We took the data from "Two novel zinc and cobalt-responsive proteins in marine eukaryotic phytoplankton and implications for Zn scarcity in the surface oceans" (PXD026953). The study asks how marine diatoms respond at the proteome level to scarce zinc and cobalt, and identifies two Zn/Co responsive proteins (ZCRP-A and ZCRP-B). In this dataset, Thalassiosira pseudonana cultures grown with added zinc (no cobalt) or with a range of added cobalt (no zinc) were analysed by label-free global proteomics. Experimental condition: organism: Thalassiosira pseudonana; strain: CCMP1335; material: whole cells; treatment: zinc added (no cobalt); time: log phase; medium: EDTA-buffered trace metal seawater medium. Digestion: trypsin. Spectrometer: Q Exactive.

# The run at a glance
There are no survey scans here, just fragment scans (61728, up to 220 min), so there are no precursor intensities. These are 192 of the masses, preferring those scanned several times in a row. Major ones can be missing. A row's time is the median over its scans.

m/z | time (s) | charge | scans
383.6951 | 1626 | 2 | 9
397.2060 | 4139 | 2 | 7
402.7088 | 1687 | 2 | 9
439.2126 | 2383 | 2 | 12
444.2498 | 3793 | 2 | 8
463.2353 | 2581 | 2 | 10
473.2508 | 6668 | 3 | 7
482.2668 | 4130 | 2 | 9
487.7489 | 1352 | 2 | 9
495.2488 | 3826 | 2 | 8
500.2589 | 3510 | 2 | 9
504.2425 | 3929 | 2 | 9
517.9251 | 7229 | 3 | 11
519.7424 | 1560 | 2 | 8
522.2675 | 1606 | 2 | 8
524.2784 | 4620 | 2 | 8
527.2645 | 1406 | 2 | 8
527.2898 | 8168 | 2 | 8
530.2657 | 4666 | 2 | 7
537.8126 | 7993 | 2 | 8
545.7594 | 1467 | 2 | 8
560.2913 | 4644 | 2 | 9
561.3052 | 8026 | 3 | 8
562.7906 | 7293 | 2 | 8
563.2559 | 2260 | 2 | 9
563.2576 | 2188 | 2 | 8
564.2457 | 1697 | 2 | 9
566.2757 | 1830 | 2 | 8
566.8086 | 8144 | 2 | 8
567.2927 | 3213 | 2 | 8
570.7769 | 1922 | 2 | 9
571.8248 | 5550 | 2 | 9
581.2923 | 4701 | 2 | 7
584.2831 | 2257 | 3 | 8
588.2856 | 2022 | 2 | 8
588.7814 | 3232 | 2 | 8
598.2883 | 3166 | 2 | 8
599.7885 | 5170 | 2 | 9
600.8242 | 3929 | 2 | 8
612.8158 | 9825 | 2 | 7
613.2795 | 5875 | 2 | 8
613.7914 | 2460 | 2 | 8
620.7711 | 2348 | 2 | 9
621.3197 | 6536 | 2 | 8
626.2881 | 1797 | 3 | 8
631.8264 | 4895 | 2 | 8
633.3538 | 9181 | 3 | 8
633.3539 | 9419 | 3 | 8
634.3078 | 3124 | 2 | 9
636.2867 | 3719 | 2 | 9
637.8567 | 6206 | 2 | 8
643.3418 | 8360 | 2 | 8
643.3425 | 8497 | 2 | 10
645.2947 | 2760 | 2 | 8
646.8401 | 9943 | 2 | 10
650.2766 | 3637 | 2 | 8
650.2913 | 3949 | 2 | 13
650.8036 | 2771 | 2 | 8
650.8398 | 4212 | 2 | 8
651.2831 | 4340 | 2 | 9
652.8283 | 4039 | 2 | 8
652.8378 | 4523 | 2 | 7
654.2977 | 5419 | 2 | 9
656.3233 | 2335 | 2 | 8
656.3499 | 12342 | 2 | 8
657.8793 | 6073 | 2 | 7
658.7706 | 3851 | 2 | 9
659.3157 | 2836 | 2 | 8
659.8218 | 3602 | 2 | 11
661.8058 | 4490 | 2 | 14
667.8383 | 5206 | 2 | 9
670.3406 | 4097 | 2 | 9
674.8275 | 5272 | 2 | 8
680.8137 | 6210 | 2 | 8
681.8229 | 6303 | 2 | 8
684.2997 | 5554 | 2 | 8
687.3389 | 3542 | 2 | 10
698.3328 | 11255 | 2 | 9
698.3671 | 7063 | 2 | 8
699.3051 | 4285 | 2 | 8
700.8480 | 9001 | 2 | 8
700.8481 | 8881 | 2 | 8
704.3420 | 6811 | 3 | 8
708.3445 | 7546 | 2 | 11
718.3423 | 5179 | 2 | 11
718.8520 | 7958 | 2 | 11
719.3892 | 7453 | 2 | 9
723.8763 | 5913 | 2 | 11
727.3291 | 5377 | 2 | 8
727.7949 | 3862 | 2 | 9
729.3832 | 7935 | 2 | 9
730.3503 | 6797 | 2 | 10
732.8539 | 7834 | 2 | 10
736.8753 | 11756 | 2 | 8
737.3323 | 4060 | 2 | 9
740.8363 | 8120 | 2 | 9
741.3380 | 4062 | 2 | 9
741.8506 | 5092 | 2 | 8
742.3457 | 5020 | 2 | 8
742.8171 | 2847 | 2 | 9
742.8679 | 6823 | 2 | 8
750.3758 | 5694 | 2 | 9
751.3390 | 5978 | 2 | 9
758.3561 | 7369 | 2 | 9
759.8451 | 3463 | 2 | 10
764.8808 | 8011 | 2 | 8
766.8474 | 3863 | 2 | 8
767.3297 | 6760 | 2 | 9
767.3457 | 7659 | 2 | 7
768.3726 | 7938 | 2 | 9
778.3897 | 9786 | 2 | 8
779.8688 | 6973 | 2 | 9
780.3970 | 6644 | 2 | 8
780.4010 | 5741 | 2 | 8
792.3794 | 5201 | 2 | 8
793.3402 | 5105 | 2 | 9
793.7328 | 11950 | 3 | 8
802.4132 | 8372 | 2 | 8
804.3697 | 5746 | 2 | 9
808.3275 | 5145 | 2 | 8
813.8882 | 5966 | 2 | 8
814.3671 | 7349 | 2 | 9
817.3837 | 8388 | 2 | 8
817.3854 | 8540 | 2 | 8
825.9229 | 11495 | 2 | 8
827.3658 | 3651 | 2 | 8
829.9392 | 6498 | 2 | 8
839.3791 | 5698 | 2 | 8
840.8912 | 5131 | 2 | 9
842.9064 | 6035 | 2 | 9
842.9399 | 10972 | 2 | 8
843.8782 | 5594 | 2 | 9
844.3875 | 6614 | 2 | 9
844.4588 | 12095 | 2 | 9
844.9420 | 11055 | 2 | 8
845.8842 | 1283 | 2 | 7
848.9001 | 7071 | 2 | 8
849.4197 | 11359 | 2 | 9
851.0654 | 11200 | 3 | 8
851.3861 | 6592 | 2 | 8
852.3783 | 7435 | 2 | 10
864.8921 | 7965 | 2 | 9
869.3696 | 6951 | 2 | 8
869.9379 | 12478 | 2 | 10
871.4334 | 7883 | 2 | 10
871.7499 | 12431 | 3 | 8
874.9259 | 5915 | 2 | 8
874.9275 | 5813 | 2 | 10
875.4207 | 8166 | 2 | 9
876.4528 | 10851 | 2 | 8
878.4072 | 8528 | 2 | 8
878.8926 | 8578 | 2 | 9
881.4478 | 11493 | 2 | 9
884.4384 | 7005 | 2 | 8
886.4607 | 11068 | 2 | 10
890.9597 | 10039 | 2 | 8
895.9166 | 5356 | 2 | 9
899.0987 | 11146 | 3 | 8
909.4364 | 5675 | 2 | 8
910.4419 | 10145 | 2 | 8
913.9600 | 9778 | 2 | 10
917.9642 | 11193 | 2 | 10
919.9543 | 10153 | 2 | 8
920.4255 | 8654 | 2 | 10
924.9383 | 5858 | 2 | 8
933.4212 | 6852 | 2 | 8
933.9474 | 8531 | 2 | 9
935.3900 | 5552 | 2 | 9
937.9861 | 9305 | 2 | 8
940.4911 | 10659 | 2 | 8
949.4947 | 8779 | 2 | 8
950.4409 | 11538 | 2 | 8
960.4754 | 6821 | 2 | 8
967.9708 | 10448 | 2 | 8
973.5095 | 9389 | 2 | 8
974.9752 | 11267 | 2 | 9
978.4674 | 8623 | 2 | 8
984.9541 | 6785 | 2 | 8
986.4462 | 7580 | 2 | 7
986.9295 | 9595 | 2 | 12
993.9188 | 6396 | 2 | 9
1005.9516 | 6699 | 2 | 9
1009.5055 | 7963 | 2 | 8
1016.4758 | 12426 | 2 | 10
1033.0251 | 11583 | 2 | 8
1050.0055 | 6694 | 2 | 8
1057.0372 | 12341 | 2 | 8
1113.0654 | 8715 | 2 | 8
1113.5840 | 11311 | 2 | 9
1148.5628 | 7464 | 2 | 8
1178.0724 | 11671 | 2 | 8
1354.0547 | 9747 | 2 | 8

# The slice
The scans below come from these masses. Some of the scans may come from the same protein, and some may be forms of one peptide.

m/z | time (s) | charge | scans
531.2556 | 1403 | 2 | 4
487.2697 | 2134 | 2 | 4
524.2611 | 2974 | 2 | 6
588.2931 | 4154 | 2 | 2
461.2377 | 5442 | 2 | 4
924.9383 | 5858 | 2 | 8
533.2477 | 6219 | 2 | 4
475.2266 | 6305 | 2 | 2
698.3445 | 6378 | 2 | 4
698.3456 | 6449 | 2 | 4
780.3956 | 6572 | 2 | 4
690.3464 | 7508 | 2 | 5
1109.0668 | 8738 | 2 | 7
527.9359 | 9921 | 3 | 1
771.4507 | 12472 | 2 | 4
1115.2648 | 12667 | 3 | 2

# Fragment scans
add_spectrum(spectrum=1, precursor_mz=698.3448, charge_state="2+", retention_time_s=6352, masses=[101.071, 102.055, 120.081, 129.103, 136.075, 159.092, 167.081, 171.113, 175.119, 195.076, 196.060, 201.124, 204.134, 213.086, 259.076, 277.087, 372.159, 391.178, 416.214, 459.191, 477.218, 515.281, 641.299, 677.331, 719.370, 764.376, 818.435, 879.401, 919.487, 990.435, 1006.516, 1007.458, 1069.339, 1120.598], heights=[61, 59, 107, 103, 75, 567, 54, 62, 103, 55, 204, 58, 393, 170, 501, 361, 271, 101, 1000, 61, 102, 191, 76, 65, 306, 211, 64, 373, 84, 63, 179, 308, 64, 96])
Interpretation: EM[+15.9949]LSTVGFVPDGK (99%)
Explained peaks: [(102.06, "a1"), (120.08, "immonium F"), (129.10, "y1-H2O"), (201.12, "LS internal"), (204.13, "y2"), (213.09, "b2-CH4SO"), (259.08, "b2-H2O"), (277.09, "b2"), (372.16, "b3-H2O"), (416.21, "y4"), (459.19, "b4-H2O"), (515.28, "y5"), (719.37, "y7"), (818.44, "y8"), (919.49, "y9"), (1006.52, "y10")]

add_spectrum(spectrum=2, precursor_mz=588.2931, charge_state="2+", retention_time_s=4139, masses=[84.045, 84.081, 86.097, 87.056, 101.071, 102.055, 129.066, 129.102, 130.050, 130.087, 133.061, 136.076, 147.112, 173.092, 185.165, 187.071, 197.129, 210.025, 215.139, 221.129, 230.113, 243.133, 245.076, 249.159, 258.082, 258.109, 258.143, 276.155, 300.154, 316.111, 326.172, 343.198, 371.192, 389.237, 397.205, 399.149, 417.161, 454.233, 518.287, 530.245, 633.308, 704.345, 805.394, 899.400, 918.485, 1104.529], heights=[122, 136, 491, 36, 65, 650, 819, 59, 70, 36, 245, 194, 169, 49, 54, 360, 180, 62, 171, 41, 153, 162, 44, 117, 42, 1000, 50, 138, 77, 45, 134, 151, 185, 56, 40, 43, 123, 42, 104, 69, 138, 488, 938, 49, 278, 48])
Interpretation: AGELTADEIEK (99%)
Explained peaks: [(84.05, "immonium E-H2O"), (84.08, "immonium K-NH3"), (86.10, "immonium L/I"), (101.07, "a2"), (102.06, "immonium E"), (129.07, "b2"), (129.10, "y1-H2O"), (130.09, "y1-NH3"), (147.11, "y1"), (173.09, "TA internal"), (187.07, "GE internal"), (197.13, "LT-H2O internal"), (215.14, "LT internal"), (230.11, "a3"), (243.13, "EL internal"), (245.08, "DE internal"), (258.11, "b3"), (258.14, "y2-H2O"), (276.16, "y2"), (300.15, "GEL internal"), (316.11, "ADE internal"), (343.20, "a4"), (371.19, "b4"), (389.24, "y3"), (417.16, "TADE internal"), (454.23, "b5-H2O"), (518.29, "y4"), (633.31, "y5"), (704.35, "y6"), (805.39, "y7"), (918.49, "y8"), (1104.53, "y10")]

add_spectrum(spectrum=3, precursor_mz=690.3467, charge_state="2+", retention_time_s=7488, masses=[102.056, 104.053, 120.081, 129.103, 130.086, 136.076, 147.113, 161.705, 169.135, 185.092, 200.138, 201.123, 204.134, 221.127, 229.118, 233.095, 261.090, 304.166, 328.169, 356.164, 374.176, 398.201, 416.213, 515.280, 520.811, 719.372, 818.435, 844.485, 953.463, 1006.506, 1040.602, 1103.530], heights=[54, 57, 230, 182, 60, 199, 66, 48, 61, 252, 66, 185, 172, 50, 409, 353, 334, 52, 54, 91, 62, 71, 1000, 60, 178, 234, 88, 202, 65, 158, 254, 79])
Compared with scan 1, this peptide measures about 16.00 Da lighter. Recurring here: that scan's y2, y4, y5, y7 and y8. Shifted by that mass: that scan's b2 to 261.09.
Interpretation: EMLSTVGFVPDGK (99%)
Explained peaks: [(102.06, "a1"), (104.05, "immonium M"), (120.08, "immonium F"), (129.10, "y1-H2O"), (130.09, "y1-NH3"), (147.11, "y1"), (201.12, "LS internal"), (204.13, "y2"), (233.10, "a2"), (261.09, "b2"), (304.17, "VGF internal"), (356.16, "b3-H2O"), (374.18, "b3"), (398.20, "y4-H2O"), (416.21, "y4"), (515.28, "y5"), (719.37, "y7"), (818.44, "y8")]

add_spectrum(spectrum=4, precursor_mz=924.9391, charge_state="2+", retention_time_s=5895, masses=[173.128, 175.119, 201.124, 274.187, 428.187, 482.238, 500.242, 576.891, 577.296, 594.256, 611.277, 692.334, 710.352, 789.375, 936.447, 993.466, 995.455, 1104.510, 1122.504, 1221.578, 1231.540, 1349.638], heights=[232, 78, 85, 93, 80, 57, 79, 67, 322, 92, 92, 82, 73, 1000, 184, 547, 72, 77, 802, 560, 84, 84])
Interpretation: SIANNQVEGFPDSSEVR (99%)
Explained peaks: [(173.13, "a2"), (175.12, "y1"), (201.12, "b2"), (274.19, "y2"), (428.19, "ANNQ internal"), (482.24, "b5-H2O"), (577.30, "y5"), (611.28, "b6-NH3"), (710.35, "b7-NH3"), (789.38, "y7"), (936.45, "y8"), (993.47, "y9"), (1122.50, "y10"), (1221.58, "y11"), (1349.64, "y12")]

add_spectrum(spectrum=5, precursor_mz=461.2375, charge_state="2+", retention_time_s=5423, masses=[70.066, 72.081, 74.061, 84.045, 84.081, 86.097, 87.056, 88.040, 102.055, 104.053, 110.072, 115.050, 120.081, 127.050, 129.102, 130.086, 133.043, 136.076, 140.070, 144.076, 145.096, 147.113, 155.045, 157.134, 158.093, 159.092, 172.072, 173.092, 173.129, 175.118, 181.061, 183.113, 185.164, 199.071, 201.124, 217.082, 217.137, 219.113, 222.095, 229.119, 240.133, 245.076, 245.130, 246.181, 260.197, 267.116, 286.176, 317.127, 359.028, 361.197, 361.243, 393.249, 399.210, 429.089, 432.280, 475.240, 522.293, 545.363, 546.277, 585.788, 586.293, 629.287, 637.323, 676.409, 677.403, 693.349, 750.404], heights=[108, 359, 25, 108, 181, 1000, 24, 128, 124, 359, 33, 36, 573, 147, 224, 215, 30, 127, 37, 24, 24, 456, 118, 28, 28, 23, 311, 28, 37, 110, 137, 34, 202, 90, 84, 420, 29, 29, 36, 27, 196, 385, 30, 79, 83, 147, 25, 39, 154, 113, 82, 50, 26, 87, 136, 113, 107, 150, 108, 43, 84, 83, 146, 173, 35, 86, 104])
Interpretation: GNLDEFVK (99%)
Explained peaks: [(72.08, "immonium V"), (84.05, "immonium E-H2O"), (84.08, "immonium K-NH3"), (86.10, "immonium L/I"), (87.06, "immonium N"), (88.04, "immonium D"), (102.06, "immonium E"), (120.08, "immonium F"), (129.10, "y1-H2O"), (130.09, "y1-NH3"), (144.08, "a2"), (147.11, "y1"), (155.05, "b2-NH3"), (172.07, "b2"), (246.18, "y2"), (393.25, "y3"), (522.29, "y4"), (637.32, "y5"), (750.40, "y6")]
Likely interfering peptide: DEMLATLK, 2+, precursor 460.74. Ions: b2 245.08, y2 260.20, y3 361.24, y4 432.28, y5 545.36, y6 676.41

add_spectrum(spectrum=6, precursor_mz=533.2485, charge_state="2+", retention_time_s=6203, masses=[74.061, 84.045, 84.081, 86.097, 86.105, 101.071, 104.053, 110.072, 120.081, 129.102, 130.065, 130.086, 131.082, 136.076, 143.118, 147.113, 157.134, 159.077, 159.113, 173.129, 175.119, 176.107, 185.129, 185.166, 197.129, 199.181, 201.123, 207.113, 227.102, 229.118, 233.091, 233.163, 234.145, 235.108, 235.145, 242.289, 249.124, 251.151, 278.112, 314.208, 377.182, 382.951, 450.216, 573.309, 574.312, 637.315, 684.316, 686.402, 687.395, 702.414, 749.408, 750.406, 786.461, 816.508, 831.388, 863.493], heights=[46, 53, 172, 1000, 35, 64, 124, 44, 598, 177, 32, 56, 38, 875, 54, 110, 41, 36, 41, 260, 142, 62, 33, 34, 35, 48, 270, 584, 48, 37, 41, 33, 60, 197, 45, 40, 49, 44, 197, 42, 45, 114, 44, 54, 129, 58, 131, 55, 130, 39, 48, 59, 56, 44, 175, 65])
Interpretation: AYFSFSESK (99%)
Explained peaks: [(84.05, "immonium E-H2O"), (84.08, "immonium K-NH3"), (120.08, "immonium F"), (129.10, "y1-H2O"), (130.09, "y1-NH3"), (136.08, "immonium Y"), (147.11, "y1"), (207.11, "a2"), (234.15, "y2"), (235.11, "b2"), (450.22, "y4"), (684.32, "y6"), (831.39, "y7")]

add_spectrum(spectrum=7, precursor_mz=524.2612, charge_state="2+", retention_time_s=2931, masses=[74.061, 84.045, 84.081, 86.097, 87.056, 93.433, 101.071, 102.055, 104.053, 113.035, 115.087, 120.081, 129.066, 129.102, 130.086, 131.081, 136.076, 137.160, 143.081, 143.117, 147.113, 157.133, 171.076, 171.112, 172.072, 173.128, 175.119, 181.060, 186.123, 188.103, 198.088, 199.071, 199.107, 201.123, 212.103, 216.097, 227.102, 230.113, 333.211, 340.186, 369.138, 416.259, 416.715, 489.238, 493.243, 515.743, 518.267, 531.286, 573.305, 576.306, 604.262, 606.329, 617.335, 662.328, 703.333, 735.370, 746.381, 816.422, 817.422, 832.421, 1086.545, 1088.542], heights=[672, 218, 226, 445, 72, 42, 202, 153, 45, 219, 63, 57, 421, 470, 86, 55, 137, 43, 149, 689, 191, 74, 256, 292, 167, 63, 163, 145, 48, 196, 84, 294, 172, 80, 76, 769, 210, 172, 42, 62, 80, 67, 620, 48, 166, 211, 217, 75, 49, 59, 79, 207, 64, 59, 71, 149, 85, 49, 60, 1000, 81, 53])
Interpretation: TNPEIC[+57.0215]SVK (99%)
Explained peaks: [(74.06, "a1"), (84.05, "immonium E-H2O"), (84.08, "immonium K-NH3"), (86.10, "immonium L/I"), (87.06, "immonium N"), (102.06, "immonium E"), (129.10, "y1-H2O"), (130.09, "y1-NH3"), (147.11, "y1"), (188.10, "a2"), (198.09, "b2-H2O"), (199.07, "b2-NH3"), (199.11, "PE-CO internal"), (212.10, "NP internal"), (216.10, "b2"), (227.10, "PE internal"), (333.21, "y3"), (340.19, "PEI internal"), (416.72, "y7(2+)"), (493.24, "y4"), (515.74, "precursor-NH3(2+)"), (606.33, "y5"), (735.37, "y6"), (832.42, "y7")]

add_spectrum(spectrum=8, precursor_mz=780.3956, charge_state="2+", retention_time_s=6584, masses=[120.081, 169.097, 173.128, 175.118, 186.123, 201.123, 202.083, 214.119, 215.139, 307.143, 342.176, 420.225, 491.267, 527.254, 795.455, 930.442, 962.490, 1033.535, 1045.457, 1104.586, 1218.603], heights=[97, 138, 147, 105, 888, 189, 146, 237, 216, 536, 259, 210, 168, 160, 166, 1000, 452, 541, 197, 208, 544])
Interpretation: NVQNAATDAALAIC[+57.0215]K (99%)
Explained peaks: [(186.12, "a2"), (214.12, "b2"), (307.14, "y2"), (342.18, "b3"), (420.23, "y3"), (491.27, "y4"), (527.25, "b5"), (962.49, "y9"), (1033.54, "y10"), (1104.59, "y11"), (1218.60, "y12")]

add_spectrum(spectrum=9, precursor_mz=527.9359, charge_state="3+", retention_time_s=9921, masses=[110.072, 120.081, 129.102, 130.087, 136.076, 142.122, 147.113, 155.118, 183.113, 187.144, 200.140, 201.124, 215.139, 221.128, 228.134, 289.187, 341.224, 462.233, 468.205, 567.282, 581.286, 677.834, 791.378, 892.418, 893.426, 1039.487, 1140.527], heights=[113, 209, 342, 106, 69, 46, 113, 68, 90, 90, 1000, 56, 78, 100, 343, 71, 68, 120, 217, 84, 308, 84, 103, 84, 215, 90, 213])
Interpretation: NLLTTFTSHYDAAK (99%)
Explained peaks: [(110.07, "immonium H"), (120.08, "immonium F"), (129.10, "y1-H2O"), (130.09, "y1-NH3"), (136.08, "immonium Y"), (147.11, "y1"), (187.14, "LT-CO internal"), (200.14, "a2"), (201.12, "y2-NH3"), (215.14, "LT internal"), (228.13, "b2"), (289.19, "y3"), (341.22, "b3"), (567.28, "y5"), (581.29, "b10-NH3(2+)"), (677.83, "y12(2+)"), (791.38, "y7"), (892.42, "y8"), (1039.49, "y9"), (1140.53, "y10")]

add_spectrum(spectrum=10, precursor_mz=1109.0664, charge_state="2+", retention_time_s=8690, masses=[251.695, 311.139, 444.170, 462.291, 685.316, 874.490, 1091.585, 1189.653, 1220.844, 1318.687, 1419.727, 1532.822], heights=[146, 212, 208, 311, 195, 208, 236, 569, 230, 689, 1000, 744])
Interpretation: IEDQAQLTEVTDAAGNVTTLK (90%)
Explained peaks: [(444.17, "EDQA internal"), (462.29, "y4"), (685.32, "b6"), (874.49, "y9"), (1189.65, "y12"), (1318.69, "y13"), (1419.73, "y14"), (1532.82, "y15")]

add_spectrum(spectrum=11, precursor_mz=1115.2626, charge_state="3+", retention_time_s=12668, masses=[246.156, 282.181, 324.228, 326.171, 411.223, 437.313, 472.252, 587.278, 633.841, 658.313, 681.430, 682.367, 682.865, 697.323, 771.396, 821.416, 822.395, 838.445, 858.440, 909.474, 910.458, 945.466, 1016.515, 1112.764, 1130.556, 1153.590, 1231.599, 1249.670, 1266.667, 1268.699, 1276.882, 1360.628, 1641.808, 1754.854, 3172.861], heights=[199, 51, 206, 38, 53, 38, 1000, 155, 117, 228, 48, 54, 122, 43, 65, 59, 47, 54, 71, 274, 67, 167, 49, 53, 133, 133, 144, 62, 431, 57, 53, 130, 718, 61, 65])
Interpretation: LVDNPLDAAPFLPLLLPALETNASSIADPEAR (99%)
Explained peaks: [(246.16, "y2"), (282.18, "LPA internal"), (324.23, "LPL internal"), (326.17, "PLD internal"), (411.22, "PALE internal"), (437.31, "LPLL internal"), (472.25, "y4"), (587.28, "y5"), (658.31, "y6"), (681.43, "PFLPLL internal"), (771.40, "y7"), (821.42, "y16(2+)"), (838.45, "b8"), (858.44, "y8"), (909.47, "b9"), (945.47, "y9"), (1016.52, "y10"), (1130.56, "y11"), (1153.59, "b11"), (1231.60, "y12"), (1249.67, "b12-NH3"), (1266.67, "b12"), (1360.63, "y13"), (1641.81, "y16")]

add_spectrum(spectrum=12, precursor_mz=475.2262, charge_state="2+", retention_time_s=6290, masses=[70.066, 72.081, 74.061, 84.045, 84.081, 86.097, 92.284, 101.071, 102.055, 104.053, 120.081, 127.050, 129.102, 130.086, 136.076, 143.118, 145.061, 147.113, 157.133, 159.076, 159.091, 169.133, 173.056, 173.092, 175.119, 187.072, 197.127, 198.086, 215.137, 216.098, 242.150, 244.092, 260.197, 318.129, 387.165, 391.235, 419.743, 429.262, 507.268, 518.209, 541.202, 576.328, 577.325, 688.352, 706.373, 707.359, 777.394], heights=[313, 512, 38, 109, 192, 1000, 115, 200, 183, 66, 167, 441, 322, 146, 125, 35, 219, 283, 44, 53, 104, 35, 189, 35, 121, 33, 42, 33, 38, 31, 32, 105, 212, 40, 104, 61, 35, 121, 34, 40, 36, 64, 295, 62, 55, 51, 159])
Interpretation: GDAEWMLK (99%)
Explained peaks: [(84.05, "immonium E-H2O"), (84.08, "immonium K-NH3"), (86.10, "immonium L/I"), (102.06, "immonium E"), (104.05, "immonium M"), (129.10, "y1-H2O"), (130.09, "y1-NH3"), (145.06, "a2"), (147.11, "y1"), (159.08, "DA-CO internal"), (159.09, "immonium W"), (173.06, "b2"), (187.07, "DA internal"), (216.10, "a3"), (244.09, "b3"), (260.20, "y2"), (318.13, "WM internal"), (387.17, "AEW internal"), (391.24, "y3"), (518.21, "AEWM internal"), (541.20, "b5-H2O"), (577.33, "y4"), (688.35, "y5-H2O"), (777.39, "y6")]

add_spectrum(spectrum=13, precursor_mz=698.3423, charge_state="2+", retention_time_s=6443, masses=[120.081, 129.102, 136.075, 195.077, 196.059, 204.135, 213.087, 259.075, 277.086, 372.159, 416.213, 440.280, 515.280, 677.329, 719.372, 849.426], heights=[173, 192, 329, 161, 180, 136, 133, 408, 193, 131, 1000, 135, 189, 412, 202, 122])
Same precursor as scan 1, but 2 min later. Recurring here: scan 1's b2, y2, y4, y5 and y7.
Interpretation: EM[+15.9949]LSTVGFVPDGK (90%)
Explained peaks: [(120.08, "immonium F"), (129.10, "y1-H2O"), (204.14, "y2"), (213.09, "b2-CH4SO"), (259.08, "b2-H2O"), (277.09, "b2"), (372.16, "b3-H2O"), (416.21, "y4"), (515.28, "y5"), (677.33, "b6"), (719.37, "y7")]

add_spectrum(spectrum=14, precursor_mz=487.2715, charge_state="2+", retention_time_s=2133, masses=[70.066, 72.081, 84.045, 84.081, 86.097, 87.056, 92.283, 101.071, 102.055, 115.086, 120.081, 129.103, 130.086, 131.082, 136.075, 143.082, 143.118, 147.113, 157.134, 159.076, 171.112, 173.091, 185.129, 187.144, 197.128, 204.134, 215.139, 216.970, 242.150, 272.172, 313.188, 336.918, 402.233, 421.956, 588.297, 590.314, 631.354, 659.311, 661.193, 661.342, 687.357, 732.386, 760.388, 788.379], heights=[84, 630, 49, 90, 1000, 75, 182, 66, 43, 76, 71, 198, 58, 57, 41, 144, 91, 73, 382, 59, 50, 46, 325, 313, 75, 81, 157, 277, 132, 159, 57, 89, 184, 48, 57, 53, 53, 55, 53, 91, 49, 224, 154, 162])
Interpretation: AAVAAGTEVGK (90%)
Explained peaks: [(72.08, "immonium V"), (84.05, "immonium E-H2O"), (84.08, "immonium K-NH3"), (102.06, "immonium E"), (115.09, "a2"), (129.10, "y1-H2O"), (130.09, "y1-NH3"), (143.08, "b2"), (147.11, "y1"), (204.13, "y2"), (242.15, "b3"), (313.19, "b4"), (590.31, "y6"), (732.39, "y8")]

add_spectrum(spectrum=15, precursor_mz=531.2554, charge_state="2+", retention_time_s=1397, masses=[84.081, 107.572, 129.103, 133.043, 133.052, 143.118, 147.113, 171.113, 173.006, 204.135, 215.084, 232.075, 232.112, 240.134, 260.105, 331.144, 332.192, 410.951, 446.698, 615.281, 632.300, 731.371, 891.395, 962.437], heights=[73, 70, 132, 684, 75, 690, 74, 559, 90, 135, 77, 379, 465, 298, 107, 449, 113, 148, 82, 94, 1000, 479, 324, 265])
Interpretation: VAC[+57.0215]VGENGAGK (99%)
Explained peaks: [(84.08, "immonium K-NH3"), (129.10, "y1-H2O"), (133.04, "immonium C(cam)"), (143.12, "a2"), (147.11, "y1"), (171.11, "b2"), (204.14, "y2"), (232.08, "AC[+57.0215] internal"), (232.11, "C[+57.0215]V-CO internal"), (260.11, "C[+57.0215]V internal"), (331.14, "b3"), (332.19, "y4"), (632.30, "y7"), (731.37, "y8"), (891.40, "y9"), (962.44, "y10")]

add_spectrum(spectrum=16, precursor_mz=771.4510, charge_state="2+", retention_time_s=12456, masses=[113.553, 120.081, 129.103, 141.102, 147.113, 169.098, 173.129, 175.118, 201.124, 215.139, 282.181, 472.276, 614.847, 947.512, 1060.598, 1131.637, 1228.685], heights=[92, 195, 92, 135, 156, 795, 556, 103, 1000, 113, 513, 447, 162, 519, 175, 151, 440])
Interpretation: SLLPAIFSQLPVEK (99%)
Explained peaks: [(120.08, "immonium F"), (129.10, "y1-H2O"), (141.10, "PA-CO internal"), (147.11, "y1"), (169.10, "PA internal"), (173.13, "a2"), (201.12, "b2"), (282.18, "LPA internal"), (472.28, "y4"), (614.85, "y11(2+)"), (947.51, "y8"), (1060.60, "y9"), (1131.64, "y10"), (1228.69, "y11")]

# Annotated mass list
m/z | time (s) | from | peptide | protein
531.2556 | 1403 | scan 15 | VAC[+57.0215]VGENGAGK | ABC cassette-containing protein (B8C1A4)
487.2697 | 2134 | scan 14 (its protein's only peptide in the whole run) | AAVAAGTEVGK | Adenylate kinase (B8CBJ0) (rests on one peptide)
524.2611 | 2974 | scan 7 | TNPEIC[+57.0215]SVK | Mesencephalic astrocyte-derived neurotrophic factor homolog (B8BWT8)
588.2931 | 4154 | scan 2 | AGELTADEIEK | RS18
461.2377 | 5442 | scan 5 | GNLDEFVK | ABC cassette-containing protein (B8C1A4)
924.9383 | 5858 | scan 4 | SIANNQVEGFPDSSEVR | ABC cassette-containing protein (B8C1A4)
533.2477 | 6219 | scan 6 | AYFSFSESK | ABC cassette-containing protein (B8C1A4)
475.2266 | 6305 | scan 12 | GDAEWMLK | ABC cassette-containing protein (B8C1A4)
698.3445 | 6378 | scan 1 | EM[+15.9949]LSTVGFVPDGK | ABC cassette-containing protein (B8C1A4)
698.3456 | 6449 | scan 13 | EM[+15.9949]LSTVGFVPDGK | ABC cassette-containing protein (B8C1A4)
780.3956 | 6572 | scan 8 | NVQNAATDAALAIC[+57.0215]K | ABC cassette-containing protein (B8C1A4)
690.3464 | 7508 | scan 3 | EMLSTVGFVPDGK | ABC cassette-containing protein (B8C1A4)
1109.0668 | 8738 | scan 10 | IEDQAQLTEVTDAAGNVTTLK | ABC cassette-containing protein (B8C1A4)
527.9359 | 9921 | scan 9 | NLLTTFTSHYDAAK | ABC cassette-containing protein (B8C1A4)
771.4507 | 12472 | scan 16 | SLLPAIFSQLPVEK | ABC cassette-containing protein (B8C1A4)
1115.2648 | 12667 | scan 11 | LVDNPLDAAPFLPLLLPALETNASSIADPEAR | ABC cassette-containing protein (B8C1A4)

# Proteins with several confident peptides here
- Scans 1, 3, 4, 5, 6, 8, 9, 10, 11, 12, 13, 15 and 16: 11 peptides of ABC cassette-containing protein (THAPSDRAFT_262083, B8C1A4, Thalassiosira pseudonana). These scans cover residues 8-22, 31-44, 179-210, 285-298, 373-389, 424-436, 526-533, 540-548, 600-610, 868-875 and 880-900 of its 935 residues.